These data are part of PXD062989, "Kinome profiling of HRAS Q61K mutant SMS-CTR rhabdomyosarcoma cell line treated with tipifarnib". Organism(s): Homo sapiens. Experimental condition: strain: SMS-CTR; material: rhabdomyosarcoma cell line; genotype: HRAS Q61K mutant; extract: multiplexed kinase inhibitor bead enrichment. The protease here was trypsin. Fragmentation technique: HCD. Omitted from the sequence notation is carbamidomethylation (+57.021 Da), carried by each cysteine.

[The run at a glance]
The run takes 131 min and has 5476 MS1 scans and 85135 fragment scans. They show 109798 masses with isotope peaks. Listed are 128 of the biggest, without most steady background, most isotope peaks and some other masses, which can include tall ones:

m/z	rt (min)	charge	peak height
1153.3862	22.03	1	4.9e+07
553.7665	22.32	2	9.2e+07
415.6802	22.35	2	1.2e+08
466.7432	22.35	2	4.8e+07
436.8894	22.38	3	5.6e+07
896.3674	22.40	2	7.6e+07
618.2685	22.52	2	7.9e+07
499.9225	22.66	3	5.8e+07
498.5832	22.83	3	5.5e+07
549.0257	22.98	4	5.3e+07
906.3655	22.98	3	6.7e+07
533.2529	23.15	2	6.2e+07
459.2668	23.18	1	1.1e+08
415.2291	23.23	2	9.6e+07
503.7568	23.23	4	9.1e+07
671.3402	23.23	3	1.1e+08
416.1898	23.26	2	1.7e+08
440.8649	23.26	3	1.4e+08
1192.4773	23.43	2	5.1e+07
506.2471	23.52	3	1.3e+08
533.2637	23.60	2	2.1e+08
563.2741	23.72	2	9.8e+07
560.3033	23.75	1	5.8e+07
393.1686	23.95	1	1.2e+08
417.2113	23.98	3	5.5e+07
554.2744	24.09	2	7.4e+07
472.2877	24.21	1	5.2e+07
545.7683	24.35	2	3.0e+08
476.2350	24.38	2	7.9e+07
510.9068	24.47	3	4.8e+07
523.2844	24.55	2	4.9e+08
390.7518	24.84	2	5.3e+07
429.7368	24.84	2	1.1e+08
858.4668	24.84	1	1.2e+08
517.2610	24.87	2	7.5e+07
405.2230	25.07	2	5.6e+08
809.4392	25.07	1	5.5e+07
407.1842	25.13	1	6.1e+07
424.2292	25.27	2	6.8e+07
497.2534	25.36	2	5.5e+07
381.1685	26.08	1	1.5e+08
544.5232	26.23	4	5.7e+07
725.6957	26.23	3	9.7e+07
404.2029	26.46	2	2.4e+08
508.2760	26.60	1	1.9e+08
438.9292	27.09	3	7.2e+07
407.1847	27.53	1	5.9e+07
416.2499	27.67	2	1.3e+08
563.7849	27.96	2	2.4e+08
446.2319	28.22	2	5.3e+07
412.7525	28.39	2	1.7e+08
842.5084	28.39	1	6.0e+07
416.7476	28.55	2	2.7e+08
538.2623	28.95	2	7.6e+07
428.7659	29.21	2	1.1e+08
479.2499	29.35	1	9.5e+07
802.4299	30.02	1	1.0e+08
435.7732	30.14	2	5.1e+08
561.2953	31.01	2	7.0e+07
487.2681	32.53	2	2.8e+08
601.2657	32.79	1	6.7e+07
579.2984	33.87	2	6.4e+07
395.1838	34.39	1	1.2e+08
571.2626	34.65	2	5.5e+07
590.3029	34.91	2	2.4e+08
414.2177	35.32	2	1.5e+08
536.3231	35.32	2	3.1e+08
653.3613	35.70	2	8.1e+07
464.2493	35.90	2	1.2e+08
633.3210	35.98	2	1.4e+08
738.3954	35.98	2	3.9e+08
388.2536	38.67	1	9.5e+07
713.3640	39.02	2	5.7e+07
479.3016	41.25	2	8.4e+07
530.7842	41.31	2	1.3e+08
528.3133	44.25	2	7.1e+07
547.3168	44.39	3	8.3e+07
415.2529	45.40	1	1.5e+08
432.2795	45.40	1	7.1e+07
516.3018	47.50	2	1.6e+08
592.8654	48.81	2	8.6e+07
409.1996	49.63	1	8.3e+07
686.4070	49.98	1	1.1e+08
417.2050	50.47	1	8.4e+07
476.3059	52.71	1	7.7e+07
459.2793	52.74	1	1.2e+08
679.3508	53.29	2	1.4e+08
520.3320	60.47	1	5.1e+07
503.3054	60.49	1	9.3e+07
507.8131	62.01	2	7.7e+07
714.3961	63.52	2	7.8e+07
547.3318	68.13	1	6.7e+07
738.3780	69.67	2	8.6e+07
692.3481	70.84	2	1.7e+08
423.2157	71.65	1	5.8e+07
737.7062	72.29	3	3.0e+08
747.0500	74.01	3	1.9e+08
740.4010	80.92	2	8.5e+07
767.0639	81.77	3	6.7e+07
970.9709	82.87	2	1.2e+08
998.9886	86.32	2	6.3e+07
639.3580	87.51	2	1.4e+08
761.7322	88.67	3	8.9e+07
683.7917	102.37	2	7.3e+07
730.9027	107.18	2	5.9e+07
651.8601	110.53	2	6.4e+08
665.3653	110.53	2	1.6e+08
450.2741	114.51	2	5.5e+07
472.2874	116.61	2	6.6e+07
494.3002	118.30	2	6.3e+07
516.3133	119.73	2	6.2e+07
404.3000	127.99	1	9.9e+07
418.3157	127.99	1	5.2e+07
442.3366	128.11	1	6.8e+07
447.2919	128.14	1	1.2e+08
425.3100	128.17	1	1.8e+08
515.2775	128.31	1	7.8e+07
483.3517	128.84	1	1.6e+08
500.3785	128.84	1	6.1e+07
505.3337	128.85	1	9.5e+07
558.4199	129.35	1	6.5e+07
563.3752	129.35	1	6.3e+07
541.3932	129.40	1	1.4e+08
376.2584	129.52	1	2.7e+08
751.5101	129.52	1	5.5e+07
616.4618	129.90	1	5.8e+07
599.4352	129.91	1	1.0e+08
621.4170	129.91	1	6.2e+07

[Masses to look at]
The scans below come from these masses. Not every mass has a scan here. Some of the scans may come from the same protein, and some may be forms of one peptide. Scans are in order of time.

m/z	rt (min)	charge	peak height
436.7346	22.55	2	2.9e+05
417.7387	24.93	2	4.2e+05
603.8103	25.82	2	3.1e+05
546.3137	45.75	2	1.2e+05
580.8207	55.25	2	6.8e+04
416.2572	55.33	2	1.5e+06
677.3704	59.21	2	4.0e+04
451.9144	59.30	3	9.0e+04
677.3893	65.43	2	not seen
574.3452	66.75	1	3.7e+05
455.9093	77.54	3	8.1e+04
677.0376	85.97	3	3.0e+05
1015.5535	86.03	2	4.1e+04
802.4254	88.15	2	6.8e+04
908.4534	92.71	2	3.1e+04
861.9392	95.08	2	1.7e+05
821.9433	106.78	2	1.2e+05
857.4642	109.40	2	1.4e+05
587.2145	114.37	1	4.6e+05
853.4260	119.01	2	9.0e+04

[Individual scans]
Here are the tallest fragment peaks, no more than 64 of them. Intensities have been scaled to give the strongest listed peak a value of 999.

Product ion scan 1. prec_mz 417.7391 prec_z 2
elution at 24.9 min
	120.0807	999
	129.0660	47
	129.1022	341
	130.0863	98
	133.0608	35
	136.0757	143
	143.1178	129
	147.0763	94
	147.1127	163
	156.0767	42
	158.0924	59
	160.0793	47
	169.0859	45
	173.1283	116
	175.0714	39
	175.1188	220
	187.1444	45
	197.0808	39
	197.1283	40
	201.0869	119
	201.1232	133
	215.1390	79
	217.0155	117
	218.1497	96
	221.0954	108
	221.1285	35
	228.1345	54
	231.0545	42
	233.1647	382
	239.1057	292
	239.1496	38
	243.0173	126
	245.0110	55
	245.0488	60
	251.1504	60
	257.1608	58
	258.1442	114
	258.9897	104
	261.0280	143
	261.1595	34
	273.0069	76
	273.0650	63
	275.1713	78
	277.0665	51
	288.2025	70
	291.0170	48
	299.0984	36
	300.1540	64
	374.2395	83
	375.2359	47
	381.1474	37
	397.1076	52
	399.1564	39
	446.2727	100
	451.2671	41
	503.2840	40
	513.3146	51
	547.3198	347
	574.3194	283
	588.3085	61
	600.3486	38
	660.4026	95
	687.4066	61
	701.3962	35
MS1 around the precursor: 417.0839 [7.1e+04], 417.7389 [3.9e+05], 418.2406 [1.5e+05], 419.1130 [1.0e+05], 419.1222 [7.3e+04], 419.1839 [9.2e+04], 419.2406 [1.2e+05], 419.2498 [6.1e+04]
Peak labels: 147.1127: y_1 +K; 275.1713: y_2 +Q; 374.2395: y_3 +V; 503.2840: y_4 +E; 574.3194: y_5 +A; 687.4066: y_6 +I; 261.1595: b_2 +FI; 129.1022: y_1-H2O; 130.0863: y_1-NH3; 257.1608: y_2-H2O; 258.1442: y_2-NH3; 233.1647: a_2; 300.1540: int AEV; 120.0807: imm F
Possible identities:
1. FIAEVQK (confidence 0.90)

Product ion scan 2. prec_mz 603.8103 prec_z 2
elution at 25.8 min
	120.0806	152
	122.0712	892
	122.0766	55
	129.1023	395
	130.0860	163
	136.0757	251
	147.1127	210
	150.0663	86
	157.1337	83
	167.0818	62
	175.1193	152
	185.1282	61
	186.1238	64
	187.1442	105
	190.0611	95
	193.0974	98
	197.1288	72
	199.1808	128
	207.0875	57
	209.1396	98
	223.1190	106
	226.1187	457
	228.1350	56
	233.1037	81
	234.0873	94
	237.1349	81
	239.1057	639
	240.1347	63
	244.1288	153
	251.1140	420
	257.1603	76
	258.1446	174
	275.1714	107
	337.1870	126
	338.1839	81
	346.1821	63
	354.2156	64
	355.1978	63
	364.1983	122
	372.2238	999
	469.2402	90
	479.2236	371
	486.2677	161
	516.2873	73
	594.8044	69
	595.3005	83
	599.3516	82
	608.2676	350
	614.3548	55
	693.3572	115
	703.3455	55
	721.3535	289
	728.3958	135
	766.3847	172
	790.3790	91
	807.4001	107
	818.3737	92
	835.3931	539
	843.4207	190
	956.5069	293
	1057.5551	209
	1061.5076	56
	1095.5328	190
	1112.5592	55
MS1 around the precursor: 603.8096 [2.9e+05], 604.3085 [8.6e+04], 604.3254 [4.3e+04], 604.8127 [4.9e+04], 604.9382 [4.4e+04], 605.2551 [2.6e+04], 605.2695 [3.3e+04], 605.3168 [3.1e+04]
Peak labels: 147.1127: y_1 +K; 275.1714: y_3 +AG; 372.2238: y_4 +P; 486.2677: y_5 +N; 728.3958: y_7 +IE; 479.2236: b_4; 721.3535: b_6 +IE; 835.3931: b_7 +N; 129.1023: y_1-H2O; 130.0860: y_1-NH3; 186.1238: y_2-H2O; 257.1603: y_3-H2O; 258.1446: y_3-NH3; 354.2156: y_4-H2O; 355.1978: y_4-NH3; 469.2402: y_5-NH3; 703.3455: b_6-H2O; 818.3737: b_7-NH3; 594.8044: precursor-H2O²⁺; 595.3005: precursor-NH3²⁺; 226.1187: int PAG; 346.1821: int MTI; 120.0806: imm F
Possible identities:
1. FVMTIENPAGK (confidence 0.95)
From: Titin (TTN, Q8WZ42)

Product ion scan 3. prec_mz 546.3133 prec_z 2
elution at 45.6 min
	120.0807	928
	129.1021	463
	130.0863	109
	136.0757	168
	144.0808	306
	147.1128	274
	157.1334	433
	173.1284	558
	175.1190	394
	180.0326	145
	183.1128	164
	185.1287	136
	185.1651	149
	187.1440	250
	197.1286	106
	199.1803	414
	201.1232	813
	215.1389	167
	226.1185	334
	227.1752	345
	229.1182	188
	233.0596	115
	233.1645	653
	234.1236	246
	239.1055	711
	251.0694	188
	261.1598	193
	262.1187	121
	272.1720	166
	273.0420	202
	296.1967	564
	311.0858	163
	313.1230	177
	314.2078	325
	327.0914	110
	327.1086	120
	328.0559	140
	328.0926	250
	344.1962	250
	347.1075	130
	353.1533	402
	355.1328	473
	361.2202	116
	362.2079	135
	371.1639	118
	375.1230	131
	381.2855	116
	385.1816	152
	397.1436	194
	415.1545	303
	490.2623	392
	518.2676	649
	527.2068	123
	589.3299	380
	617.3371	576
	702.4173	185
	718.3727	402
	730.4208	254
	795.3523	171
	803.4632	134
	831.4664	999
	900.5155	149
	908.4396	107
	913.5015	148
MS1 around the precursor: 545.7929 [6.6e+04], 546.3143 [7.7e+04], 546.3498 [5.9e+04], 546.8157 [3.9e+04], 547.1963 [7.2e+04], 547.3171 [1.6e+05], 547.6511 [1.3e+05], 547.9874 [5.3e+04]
Peak labels: 175.1190: y_1 +R; 518.2676: y_5; 617.3371: y_6 +V; 730.4208: y_7 +L; 831.4664: y_8 +T; 261.1598: b_2 +FI; 362.2079: b_3 +T; 344.1962: b_3-H2O; 233.1645: a_2; 296.1967: int TLV-H2O; 314.2078: int TLV; 120.0807: imm F
Possible identities:
1. FITLVGTQGR (confidence 0.99)
From: Discoidin domain-containing receptor 2 (DDR2, Q16832)

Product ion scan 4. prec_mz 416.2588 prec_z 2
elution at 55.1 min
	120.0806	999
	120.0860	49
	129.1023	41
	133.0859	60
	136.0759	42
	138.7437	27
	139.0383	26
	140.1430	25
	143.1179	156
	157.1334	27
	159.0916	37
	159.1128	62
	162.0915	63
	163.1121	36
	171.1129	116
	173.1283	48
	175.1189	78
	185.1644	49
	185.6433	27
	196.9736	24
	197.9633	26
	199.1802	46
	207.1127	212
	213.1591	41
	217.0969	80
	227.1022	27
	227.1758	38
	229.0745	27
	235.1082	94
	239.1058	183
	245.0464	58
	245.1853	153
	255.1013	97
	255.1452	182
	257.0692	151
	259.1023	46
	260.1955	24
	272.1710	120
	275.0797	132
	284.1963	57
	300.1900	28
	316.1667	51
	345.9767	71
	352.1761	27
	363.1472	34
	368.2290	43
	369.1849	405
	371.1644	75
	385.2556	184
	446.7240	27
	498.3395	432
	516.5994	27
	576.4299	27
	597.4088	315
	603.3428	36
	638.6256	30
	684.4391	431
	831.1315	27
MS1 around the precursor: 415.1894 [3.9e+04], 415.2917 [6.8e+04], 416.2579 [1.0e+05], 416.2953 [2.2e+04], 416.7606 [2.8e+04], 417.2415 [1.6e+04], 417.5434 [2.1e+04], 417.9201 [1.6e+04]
Peak labels: 175.1189: y_1 +R; 272.1710: y_2 +P; 385.2556: y_3 +L; 498.3395: y_4 +L; 597.4088: y_5 +V; 684.4391: y_6 +S; 235.1082: b_2 +FS; 255.1452: y_2-NH3; 368.2290: y_3-NH3; 217.0969: b_2-H2O; 316.1667: b_3-H2O; 207.1127: a_2; 185.1644: int VL-CO; 199.1802: int LL-CO; 213.1591: int VL; 227.1758: int LL; 300.1900: int SVL; 120.0806: imm F
Possible identities:
1. FSVLLPR (confidence 0.99)
From: S-methyl-5'-thioadenosine phosphorylase (MTAP, Q13126)

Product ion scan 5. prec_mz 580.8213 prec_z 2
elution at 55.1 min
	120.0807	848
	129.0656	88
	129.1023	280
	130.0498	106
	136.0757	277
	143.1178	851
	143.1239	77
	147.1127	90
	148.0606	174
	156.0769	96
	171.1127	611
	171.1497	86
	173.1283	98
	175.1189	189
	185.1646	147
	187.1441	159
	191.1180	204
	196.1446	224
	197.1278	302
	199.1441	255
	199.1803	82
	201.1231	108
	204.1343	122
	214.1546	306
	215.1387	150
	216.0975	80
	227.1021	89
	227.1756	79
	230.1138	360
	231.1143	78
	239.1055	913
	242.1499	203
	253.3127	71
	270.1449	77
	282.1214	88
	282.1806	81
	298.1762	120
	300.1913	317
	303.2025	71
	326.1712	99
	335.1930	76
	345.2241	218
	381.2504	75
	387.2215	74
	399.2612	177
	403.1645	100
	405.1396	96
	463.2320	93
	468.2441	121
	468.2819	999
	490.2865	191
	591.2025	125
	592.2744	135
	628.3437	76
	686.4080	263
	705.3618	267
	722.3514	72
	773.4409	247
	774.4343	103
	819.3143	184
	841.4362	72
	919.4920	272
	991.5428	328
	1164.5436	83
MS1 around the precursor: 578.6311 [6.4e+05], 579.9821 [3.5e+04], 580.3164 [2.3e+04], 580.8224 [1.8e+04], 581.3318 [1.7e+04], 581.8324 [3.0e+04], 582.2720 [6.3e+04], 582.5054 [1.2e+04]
Peak labels: 147.1127: y_1 +K; 204.1343: y_2 +G; 303.2025: y_3 +V; 463.2320: y_4 +C; 592.2744: y_5 +E; 705.3618: y_6 +L; 919.4920: y_8 +TL; 242.1499: b_2 +QI; 129.1023: y_1-H2O; 326.1712: b_3-NH3; 214.1546: a_2
Possible identities:
1. QITLLECVGK (confidence 0.90)
From: Activin receptor type-1 (ACVR1, Q04771)

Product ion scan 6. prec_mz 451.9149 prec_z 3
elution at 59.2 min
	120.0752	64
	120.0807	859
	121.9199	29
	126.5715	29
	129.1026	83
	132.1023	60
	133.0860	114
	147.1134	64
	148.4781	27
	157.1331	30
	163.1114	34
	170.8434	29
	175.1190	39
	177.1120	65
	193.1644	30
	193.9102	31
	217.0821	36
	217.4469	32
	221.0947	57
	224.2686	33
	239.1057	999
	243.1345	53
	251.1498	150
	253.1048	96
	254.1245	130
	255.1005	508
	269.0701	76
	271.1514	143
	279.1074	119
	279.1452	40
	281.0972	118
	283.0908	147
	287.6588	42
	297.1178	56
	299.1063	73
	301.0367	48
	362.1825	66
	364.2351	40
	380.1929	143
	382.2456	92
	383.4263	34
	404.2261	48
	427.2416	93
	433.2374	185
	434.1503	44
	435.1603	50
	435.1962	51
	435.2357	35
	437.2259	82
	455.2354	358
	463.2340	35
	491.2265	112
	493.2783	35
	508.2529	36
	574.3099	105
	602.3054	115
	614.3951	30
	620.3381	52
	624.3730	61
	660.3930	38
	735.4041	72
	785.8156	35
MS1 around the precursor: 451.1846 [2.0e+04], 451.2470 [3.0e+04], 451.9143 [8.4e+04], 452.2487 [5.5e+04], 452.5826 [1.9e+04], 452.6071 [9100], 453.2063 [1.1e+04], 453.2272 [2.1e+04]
Peak labels: 132.1023: y_1 +L; 382.2456: y_3 +HL; 624.3730: y_5 +EI; 271.1514: b_2 +NR; 455.2354: b_4 +PS; 602.3054: b_5 +F; 364.2351: y_3-H2O; 735.4041: y_6-NH3; 254.1245: b_2-NH3; 437.2259: b_4-H2O; 427.2416: a_4; 574.3099: a_5; 362.1825: int EIH-H2O; 380.1929: int EIH; 493.2783: int EIHL; 508.2529: int QEIH; 120.0807: imm F
Possible identities:
1. NRPSFQEIHLL (confidence 0.99)
From: Discoidin domain-containing receptor 2 (DDR2, Q16832)

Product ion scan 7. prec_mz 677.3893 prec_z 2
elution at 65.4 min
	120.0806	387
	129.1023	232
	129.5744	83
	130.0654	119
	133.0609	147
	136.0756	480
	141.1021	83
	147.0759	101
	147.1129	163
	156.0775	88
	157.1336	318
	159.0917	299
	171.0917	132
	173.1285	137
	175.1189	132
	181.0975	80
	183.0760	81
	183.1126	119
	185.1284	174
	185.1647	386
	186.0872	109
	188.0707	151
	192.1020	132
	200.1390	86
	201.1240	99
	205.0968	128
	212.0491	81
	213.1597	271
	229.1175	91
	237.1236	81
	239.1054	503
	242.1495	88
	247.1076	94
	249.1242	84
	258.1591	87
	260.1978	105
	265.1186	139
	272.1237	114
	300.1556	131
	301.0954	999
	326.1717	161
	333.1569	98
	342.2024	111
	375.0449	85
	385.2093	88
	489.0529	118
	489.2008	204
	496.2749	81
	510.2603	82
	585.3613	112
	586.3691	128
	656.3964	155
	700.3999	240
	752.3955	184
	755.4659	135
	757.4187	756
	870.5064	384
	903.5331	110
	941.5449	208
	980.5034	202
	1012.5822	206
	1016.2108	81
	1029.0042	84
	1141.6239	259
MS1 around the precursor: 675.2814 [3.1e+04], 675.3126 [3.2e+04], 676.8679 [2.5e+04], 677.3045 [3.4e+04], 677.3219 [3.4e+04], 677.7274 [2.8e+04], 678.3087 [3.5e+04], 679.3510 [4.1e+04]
Peak labels: 175.1189: y_1 +R; 700.3999: y_6; 757.4187: y_7 +G; 870.5064: y_8 +L; 941.5449: y_9 +A; 1012.5822: y_10 +A; 1141.6239: y_11 +E; 213.1597: b_2 +LV; 342.2024: b_3 +E; 185.1647: a_2; 242.1495: int ALG; 272.1237: int EAA; 300.1556: int VEA; 326.1717: int PEV; 385.2093: int EAAL
Possible identities:
1. LVEAALGPEVLSR (confidence 0.99)
From: Telomere length regulation protein TEL2 homolog (TELO2, Q9Y4R8)

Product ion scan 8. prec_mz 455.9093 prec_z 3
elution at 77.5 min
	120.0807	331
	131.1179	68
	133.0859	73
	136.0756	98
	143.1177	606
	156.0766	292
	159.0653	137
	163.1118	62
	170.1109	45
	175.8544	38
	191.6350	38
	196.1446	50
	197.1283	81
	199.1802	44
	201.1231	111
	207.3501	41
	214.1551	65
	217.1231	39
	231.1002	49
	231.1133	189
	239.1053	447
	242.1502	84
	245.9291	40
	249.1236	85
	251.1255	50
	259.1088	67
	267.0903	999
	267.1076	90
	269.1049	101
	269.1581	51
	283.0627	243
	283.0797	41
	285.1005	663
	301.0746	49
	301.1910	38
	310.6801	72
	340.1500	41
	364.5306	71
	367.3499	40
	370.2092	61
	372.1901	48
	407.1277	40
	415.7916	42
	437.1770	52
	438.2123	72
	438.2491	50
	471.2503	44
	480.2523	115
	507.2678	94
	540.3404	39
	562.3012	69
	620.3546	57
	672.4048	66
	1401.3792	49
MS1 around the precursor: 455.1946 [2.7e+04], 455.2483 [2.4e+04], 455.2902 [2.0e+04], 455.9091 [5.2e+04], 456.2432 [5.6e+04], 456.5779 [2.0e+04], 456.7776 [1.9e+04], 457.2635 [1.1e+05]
Peak labels: 156.0766: y_1 +H; 269.1581: y_2 +L; 370.2092: y_3 +T; 507.2678: y_4 +H; 620.3546: y_5 +L; 310.6801: y_5²⁺; 480.2523: y_8-NH3²⁺; 259.1088: b_2-H2O; 372.1901: b_3-H2O; 249.1236: a_2; 120.0807: imm F
Possible identities:
1. EFLQIDLHTLH (confidence 0.99)
From: Discoidin domain-containing receptor 2 (DDR2, Q16832)

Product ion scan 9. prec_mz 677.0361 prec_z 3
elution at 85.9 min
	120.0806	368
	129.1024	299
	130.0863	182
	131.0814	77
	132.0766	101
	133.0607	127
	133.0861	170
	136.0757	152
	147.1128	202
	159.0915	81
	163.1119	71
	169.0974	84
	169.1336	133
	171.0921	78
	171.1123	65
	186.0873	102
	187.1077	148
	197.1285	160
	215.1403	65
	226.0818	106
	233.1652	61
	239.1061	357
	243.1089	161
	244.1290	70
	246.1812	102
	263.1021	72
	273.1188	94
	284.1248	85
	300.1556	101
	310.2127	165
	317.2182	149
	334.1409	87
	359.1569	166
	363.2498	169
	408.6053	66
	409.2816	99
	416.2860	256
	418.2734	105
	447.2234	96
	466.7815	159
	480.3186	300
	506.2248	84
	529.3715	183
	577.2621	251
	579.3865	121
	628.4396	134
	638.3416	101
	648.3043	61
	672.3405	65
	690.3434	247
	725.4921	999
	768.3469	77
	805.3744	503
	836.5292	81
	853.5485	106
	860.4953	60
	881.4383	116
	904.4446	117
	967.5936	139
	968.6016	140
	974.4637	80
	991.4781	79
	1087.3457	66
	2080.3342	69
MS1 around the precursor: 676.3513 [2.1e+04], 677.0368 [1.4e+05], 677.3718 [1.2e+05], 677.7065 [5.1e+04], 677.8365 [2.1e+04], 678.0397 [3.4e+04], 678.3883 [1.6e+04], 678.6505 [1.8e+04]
Peak labels: 147.1128: y_1 +K; 246.1812: y_2 +V; 317.2182: y_3 +A; 416.2860: y_4 +V; 529.3715: y_5 +L; 628.4396: y_6 +V; 725.4921: y_7 +P; 363.2498: y_7²⁺; 853.5485: y_8 +Q; 967.5936: y_9 +N; 244.1290: b_2 +DK; 359.1569: b_3 +D; 506.2248: b_4 +F; 577.2621: b_5 +A; 690.3434: b_6 +L; 805.3744: b_7 +D; 904.4446: b_8 +V; 991.4781: b_9 +S; 129.1024: y_1-H2O; 130.0863: y_1-NH3; 836.5292: y_8-NH3; 672.3405: b_6-H2O; 169.0974: int VS-H2O; 169.1336: int PV-CO; 171.1123: int VA; 186.0873: int AN; 187.1077: int VS; 197.1285: int PV; 243.1089: int NQ; 263.1021: int DF; 273.1188: int SAN; 300.1556: int ALD; 310.2127: int PVL; 334.1409: int DFA; 409.2816: int PVLV; 447.2234: int DFAL; 480.3186: int PVLVA; 579.3865: int PVLVAV; 120.0806: imm F; 968.6016: y_9 iso1
Possible identities:
1. DKDFALDVSANQPVLVAVK (confidence 0.99)
From: Discoidin domain-containing receptor 2 (DDR2, Q16832)

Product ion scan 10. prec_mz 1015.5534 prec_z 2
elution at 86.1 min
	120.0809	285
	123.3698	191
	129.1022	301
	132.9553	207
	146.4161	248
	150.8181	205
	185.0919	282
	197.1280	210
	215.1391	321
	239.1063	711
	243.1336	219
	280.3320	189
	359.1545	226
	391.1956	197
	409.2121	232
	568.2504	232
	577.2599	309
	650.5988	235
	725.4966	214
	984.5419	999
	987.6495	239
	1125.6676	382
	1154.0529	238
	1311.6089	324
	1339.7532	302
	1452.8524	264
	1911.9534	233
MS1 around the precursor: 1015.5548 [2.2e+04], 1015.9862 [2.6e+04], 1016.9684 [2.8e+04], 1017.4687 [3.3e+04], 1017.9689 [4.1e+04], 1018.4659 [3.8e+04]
Peak labels: 725.4966: y_7; 1125.6676: y_11; 1339.7532: y_13 +DV; 1452.8524: y_14 +L; 359.1545: b_3 +DKD; 577.2599: b_5 +FA; 129.1022: y_1-H2O; 391.1956: int KDF; 120.0809: imm F
Possible identities:
1. DKDFALDVSANQPVLVAVK isolated at M+1 (confidence 0.90)
From: Discoidin domain-containing receptor 2 (DDR2, Q16832)

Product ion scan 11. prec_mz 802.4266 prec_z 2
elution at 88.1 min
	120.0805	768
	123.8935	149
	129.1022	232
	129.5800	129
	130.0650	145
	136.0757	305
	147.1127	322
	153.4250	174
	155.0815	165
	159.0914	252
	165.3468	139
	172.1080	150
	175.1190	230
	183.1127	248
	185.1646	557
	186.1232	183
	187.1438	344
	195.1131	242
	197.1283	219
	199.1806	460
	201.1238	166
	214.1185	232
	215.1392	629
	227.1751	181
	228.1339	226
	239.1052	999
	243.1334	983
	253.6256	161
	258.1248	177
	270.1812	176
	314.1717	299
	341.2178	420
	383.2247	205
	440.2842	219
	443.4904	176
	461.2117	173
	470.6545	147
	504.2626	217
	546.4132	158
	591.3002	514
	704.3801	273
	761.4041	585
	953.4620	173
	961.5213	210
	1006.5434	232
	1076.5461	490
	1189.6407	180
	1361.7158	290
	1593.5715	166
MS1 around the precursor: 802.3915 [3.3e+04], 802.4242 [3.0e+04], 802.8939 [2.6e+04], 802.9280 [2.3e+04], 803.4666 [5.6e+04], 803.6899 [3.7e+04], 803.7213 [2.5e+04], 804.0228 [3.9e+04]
Peak labels: 147.1127: y_1 +K; 504.2626: y_4 +DEL; 591.3002: y_5 +S; 704.3801: y_6 +I; 761.4041: y_7 +G; 961.5213: y_9 +SL; 1076.5461: y_10 +D; 1189.6407: y_11 +L; 1361.7158: y_13 +AT; 243.1334: b_2 +IE; 314.1717: b_3 +A; 129.1022: y_1-H2O; 215.1392: a_2
Possible identities:
1. IEATLDSLGISDELK (confidence 0.99)
From: Tyrosine-protein kinase receptor TYRO3 (TYRO3, Q06418)

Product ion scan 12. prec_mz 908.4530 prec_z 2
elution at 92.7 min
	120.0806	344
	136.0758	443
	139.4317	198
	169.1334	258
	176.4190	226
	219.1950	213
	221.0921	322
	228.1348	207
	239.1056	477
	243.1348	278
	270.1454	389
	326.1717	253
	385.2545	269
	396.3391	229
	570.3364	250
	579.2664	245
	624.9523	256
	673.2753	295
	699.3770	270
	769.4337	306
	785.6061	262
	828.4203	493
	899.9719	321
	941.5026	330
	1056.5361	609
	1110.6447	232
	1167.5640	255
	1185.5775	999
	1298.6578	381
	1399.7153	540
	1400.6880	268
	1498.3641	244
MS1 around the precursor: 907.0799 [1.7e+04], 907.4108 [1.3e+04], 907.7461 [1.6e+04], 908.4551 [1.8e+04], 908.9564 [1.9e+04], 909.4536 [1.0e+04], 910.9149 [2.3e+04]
Peak labels: 385.2545: y_3 +PLR; 570.3364: y_5 +NA; 699.3770: y_6 +E; 828.4203: y_7 +E; 941.5026: y_8 +I; 1056.5361: y_9 +D; 1185.5775: y_10 +E; 1298.6578: y_11 +L; 1399.7153: y_12 +T; 1167.5640: y_10-H2O; 270.1454: b_3-H2O; 243.1348: int LE
Possible identities:
1. SSLETLEDIEENAPLR (confidence 0.99)
From: CDK5 and ABL1 enzyme substrate 1 (CABLES1, Q8TDN4)

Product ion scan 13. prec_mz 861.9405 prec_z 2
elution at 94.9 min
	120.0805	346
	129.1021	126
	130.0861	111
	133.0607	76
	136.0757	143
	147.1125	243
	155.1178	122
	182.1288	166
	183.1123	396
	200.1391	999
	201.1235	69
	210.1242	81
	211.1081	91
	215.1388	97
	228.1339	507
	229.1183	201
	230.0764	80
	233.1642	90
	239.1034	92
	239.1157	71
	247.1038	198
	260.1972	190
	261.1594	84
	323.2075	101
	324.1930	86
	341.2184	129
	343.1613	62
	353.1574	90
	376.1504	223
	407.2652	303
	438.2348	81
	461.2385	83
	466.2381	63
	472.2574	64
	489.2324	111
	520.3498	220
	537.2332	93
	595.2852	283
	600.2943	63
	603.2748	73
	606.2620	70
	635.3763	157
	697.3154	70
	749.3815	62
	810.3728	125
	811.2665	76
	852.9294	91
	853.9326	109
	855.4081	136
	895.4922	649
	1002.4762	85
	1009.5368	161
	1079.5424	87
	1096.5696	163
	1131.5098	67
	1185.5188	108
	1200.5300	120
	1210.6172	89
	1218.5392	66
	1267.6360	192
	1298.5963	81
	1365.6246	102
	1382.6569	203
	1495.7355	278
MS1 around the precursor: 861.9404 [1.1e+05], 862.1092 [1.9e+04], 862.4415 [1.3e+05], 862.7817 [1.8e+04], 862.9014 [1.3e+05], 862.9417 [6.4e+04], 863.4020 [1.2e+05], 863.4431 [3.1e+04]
Peak labels: 147.1125: y_1 +K; 260.1972: y_2 +L; 407.2652: y_3 +F; 520.3498: y_4 +I; 635.3763: y_5 +D; 895.4922: y_7 +PY; 1009.5368: y_8 +N; 1096.5696: y_9 +S; 1210.6172: y_10 +N; 1267.6360: y_11 +G; 1382.6569: y_12 +D; 1495.7355: y_13 +L; 228.1339: b_2 +QV; 341.2184: b_3 +L; 129.1021: y_1-H2O; 130.0861: y_1-NH3; 1079.5424: y_9-NH3; 1365.6246: y_12-NH3; 210.1242: b_2-H2O; 211.1081: b_2-NH3; 323.2075: b_3-H2O; 324.1930: b_3-NH3; 438.2348: b_4-H2O; 697.3154: b_7-NH3; 810.3728: b_8-H2O; 1185.5188: b_11-H2O; 1298.5963: b_12-H2O; 200.1391: a_2; 852.9294: precursor-H2O²⁺; 201.1235: int LD-CO; 229.1183: int LD; 233.1642: int IF-CO; 261.1594: int IF; 376.1504: int PYD; 489.2324: int PYDI; 749.3815: int PYDIFL; 120.0805: imm F; 136.0757: imm Y
Possible identities:
1. QVLDGNSNPYDIFLK (confidence 0.99)
From: Discoidin domain-containing receptor 2 (DDR2, Q16832)

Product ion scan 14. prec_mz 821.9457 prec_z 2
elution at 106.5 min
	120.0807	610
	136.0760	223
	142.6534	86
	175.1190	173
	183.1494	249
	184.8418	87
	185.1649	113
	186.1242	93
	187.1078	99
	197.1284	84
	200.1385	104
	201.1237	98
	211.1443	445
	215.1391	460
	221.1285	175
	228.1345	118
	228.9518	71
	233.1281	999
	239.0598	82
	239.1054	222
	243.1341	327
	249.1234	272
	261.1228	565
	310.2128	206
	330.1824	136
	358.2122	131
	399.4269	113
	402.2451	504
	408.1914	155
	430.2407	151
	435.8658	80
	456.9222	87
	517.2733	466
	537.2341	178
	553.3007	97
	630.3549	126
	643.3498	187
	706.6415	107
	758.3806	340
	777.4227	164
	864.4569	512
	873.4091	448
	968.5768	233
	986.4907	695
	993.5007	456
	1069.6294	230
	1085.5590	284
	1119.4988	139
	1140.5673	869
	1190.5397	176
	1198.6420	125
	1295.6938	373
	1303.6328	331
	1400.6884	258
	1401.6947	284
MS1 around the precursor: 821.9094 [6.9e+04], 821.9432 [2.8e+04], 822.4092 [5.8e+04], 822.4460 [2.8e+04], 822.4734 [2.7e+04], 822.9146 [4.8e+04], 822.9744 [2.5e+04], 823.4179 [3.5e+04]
Peak labels: 175.1190: y_1 +R; 430.2407: y_4 +PSA; 643.3498: y_6 +VN; 758.3806: y_7 +D; 873.4091: y_8 +D; 986.4907: y_9 +L; 1085.5590: y_10 +V; 1198.6420: y_11 +L; 1295.6938: y_12 +P; 201.1237: b_2 +IS; 330.1824: b_3-H2O; 310.2128: int PLV; 358.2122: int FPL; 120.0807: imm F
Possible identities:
1. ISFPLVLDDVNPSAR (confidence 0.99)
From: Discoidin domain-containing receptor 2 (DDR2, Q16832)

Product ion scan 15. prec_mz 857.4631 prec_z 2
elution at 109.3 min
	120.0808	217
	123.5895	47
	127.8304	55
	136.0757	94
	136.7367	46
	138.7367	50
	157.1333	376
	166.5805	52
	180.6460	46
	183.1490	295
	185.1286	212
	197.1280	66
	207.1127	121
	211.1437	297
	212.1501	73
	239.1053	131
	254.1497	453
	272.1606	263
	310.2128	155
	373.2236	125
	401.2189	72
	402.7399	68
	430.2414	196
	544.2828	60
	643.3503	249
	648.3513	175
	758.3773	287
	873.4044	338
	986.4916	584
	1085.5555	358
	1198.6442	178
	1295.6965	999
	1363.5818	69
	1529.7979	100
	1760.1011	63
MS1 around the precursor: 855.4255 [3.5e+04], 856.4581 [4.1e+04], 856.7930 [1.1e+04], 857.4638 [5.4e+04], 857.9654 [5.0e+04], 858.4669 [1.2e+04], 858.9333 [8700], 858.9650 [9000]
Against scan 14, this peptide measures about 71.03 Da heavier. The peaks in common include scan 14's y_4, y_6, y_7, y_8, y_9, y_10, y_11 and y_12. Shifted by that mass: that scan's b_2 to 272.1606 (b_3 here).
Peak labels: 430.2414: y_4; 544.2828: y_5 +N; 643.3503: y_6 +V; 758.3773: y_7 +D; 873.4044: y_8 +D; 986.4916: y_9 +L; 1085.5555: y_10 +V; 1198.6442: y_11 +L; 1295.6965: y_12 +P; 648.3513: y_12²⁺; 1529.7979: y_14 +SF; 185.1286: b_2 +AI; 272.1606: b_3 +S; 254.1497: b_3-H2O; 401.2189: b_4-H2O; 157.1333: a_2; 183.1490: int PL-CO; 211.1437: int PL; 310.2128: int PLV; 120.0808: imm F
Possible identities:
1. AISFPLVLDDVNPSAR (confidence 0.99)
From: Discoidin domain-containing receptor 2 (DDR2, Q16832)

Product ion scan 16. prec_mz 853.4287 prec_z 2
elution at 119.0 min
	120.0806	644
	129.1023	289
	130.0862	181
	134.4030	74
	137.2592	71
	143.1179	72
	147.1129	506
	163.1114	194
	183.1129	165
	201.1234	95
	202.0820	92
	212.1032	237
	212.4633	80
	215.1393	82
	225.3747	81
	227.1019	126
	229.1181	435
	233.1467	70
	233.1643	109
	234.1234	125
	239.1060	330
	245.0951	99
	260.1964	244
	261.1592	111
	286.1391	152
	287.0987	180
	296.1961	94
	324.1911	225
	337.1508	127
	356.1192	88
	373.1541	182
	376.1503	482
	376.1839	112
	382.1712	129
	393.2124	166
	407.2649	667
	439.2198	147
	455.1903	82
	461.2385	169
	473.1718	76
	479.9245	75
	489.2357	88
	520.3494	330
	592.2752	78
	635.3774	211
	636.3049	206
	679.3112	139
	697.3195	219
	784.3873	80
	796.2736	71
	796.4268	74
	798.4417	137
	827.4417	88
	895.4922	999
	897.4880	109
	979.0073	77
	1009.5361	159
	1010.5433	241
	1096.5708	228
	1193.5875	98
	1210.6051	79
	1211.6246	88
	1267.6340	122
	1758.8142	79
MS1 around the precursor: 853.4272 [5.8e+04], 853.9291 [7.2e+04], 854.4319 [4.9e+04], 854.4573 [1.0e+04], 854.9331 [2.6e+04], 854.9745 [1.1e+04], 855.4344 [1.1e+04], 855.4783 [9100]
Relative to scan 13, this peptide measures about 17.02 Da lighter. The peaks in common include scan 13's y_3, y_4, y_5, y_7, y_8, y_9, y_10 and y_11. Shifted by that mass: scan 13's b_3 to 324.1911.
Peak labels: 147.1129: y_1 +K; 260.1964: y_2 +L; 407.2649: y_3 +F; 520.3494: y_4 +I; 635.3774: y_5 +D; 798.4417: y_6 +Y; 895.4922: y_7 +P; 1009.5361: y_8 +N; 1096.5708: y_9 +S; 1210.6051: y_10 +N; 1267.6340: y_11 +G; 324.1911: b_3 +[Gln->pyro-Glu]-QVL; 439.2198: b_4 +D; 697.3195: b_7 +GNS; 129.1023: y_1-H2O; 130.0862: y_1-NH3; 1193.5875: y_10-NH3; 592.2752: b_6-H2O; 679.3112: b_7-H2O; 183.1129: a_2; 296.1961: a_3; 201.1234: int LD-CO; 202.0820: int NS; 212.1032: int NP; 229.1181: int LD; 233.1643: int IF-CO; 261.1592: int IF; 286.1391: int LDG; 287.0987: int DGN; 376.1503: int PYD; 376.1839: int DIF; 489.2357: int PYDI; 636.3049: int PYDIF; 120.0806: imm F
Possible identities:
1. [Gln->pyro-Glu]-QVLDGNSNPYDIFLK (confidence 0.99)
From: Discoidin domain-containing receptor 2 (DDR2, Q16832)

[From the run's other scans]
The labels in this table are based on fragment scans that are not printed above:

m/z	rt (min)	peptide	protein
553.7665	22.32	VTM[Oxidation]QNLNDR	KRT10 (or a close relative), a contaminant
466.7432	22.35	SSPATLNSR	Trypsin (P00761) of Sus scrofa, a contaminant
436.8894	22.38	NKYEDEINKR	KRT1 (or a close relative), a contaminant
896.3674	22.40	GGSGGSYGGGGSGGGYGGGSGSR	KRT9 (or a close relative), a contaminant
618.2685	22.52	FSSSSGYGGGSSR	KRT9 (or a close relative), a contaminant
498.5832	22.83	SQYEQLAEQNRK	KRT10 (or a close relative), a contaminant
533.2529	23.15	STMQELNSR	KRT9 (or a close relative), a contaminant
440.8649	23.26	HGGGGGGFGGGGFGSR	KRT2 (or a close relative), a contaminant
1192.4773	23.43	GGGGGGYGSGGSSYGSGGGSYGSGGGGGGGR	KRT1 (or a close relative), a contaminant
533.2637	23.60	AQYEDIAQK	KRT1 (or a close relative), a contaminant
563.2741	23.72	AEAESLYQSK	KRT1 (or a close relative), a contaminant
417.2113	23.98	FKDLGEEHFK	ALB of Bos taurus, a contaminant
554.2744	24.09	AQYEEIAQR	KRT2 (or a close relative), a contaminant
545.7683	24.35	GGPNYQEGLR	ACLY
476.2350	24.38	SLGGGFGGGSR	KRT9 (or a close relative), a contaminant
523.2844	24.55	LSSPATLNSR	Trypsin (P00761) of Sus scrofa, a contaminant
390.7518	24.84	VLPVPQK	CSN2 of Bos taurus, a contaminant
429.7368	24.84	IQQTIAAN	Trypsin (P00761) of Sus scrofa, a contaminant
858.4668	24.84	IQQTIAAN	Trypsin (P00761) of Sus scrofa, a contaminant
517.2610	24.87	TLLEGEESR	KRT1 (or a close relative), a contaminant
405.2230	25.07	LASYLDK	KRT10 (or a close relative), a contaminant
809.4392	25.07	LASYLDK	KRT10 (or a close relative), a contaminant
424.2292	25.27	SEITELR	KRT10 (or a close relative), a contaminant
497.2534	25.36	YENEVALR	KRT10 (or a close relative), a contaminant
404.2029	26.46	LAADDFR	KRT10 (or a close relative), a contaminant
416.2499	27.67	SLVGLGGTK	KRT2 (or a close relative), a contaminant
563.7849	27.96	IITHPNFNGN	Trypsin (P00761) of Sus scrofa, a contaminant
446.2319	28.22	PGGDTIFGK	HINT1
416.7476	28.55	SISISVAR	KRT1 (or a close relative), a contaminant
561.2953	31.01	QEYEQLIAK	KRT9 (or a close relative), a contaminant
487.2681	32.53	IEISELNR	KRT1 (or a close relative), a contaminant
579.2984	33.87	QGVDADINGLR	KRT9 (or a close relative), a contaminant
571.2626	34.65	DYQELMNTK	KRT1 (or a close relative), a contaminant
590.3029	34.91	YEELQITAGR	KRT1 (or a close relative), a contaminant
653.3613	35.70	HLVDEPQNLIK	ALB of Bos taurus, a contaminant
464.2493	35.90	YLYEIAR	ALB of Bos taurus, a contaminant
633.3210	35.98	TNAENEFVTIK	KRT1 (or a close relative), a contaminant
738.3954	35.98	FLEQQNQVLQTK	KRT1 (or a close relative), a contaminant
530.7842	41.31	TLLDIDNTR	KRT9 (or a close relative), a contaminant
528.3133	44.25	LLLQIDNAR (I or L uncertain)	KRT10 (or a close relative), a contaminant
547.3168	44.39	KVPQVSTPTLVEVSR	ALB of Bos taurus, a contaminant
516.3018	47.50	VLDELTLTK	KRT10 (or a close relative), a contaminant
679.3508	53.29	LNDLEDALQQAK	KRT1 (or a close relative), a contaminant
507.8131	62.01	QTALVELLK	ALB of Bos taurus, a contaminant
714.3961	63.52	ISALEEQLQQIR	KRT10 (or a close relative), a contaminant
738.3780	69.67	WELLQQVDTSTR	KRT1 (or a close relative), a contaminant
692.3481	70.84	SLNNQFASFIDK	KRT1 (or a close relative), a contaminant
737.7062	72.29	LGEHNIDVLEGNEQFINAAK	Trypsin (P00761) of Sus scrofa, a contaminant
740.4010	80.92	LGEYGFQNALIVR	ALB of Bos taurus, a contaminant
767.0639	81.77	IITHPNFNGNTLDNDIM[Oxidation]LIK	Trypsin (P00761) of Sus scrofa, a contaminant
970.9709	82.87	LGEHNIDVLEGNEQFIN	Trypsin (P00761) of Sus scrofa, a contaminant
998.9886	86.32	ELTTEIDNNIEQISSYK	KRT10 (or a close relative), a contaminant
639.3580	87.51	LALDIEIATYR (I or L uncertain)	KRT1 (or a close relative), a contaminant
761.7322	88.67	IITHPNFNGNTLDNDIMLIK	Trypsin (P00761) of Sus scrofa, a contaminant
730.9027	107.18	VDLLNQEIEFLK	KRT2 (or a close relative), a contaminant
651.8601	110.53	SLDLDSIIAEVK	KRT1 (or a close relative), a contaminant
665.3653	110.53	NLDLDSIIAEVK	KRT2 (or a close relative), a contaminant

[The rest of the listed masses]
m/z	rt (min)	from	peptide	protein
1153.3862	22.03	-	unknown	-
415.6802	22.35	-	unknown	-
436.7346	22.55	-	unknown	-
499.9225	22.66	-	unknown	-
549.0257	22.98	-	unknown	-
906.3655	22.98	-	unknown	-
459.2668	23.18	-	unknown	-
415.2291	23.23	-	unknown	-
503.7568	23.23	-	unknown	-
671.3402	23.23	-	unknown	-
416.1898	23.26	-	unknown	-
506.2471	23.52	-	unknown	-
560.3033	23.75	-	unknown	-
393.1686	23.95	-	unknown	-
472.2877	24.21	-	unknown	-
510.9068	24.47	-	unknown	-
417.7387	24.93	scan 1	FIAEVQK	-
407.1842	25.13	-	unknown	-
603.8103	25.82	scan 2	FVMTIENPAGK	TTN
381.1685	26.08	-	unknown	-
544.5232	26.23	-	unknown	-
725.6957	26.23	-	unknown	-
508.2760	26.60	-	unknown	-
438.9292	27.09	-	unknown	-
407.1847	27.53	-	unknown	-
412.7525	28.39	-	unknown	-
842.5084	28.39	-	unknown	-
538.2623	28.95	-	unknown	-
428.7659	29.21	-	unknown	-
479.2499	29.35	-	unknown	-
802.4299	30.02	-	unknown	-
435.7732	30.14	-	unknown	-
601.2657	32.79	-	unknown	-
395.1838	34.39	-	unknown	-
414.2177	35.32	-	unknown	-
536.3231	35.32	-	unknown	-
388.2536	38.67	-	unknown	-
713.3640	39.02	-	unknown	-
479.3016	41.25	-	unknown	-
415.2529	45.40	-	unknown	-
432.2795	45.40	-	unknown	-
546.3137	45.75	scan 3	FITLVGTQGR	DDR2
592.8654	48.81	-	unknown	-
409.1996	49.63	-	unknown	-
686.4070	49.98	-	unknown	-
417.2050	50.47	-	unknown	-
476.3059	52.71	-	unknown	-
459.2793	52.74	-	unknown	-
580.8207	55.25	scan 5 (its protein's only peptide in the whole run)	QITLLECVGK	ACVR1 (rests on one peptide)
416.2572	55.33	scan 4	FSVLLPR	MTAP
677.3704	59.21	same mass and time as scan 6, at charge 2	NRPSFQEIHLL	DDR2
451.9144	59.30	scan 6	NRPSFQEIHLL	DDR2
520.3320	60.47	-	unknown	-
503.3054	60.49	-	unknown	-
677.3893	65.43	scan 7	LVEAALGPEVLSR	TELO2
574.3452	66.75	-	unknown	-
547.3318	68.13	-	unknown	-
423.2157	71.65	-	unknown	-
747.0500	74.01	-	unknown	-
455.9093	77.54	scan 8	EFLQIDLHTLH	DDR2
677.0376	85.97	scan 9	DKDFALDVSANQPVLVAVK	DDR2
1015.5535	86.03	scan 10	DKDFALDVSANQPVLVAVK isolated at M+1	DDR2
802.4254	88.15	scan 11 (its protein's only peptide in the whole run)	IEATLDSLGISDELK	TYRO3 (rests on one peptide)
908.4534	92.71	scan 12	SSLETLEDIEENAPLR	CABLES1
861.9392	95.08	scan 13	QVLDGNSNPYDIFLK	DDR2
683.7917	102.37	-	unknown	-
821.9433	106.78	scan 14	ISFPLVLDDVNPSAR	DDR2
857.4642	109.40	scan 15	AISFPLVLDDVNPSAR	DDR2
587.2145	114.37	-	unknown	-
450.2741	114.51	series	likely a PEG-type polymer or detergent, in a series with steps of C2H4O	-
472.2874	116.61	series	likely a PEG-type polymer or detergent, in a series with steps of C2H4O	-
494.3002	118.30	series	likely a PEG-type polymer or detergent, in a series with steps of C2H4O	-
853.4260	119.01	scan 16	[Gln->pyro-Glu]-QVLDGNSNPYDIFLK	DDR2
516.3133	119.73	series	likely a PEG-type polymer or detergent, in a series with steps of C2H4O	-
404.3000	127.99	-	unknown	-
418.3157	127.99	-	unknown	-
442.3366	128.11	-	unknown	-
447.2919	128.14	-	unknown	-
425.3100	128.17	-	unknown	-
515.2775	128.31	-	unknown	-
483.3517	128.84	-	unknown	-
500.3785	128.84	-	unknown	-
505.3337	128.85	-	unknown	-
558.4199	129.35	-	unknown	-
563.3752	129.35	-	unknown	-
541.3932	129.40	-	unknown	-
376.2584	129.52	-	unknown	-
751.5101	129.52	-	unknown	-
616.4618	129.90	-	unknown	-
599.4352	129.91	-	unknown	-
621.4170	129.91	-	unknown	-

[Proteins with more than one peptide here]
- Scans 3, 6, 8, 9, 10, 13, 14, 15 and 16: 7 peptides of Discoidin domain-containing receptor 2 (DDR2, Q16832). These scans cover residues 85-105, 139-153, 317-332, 590-608 and 838-848 of its 855 residues.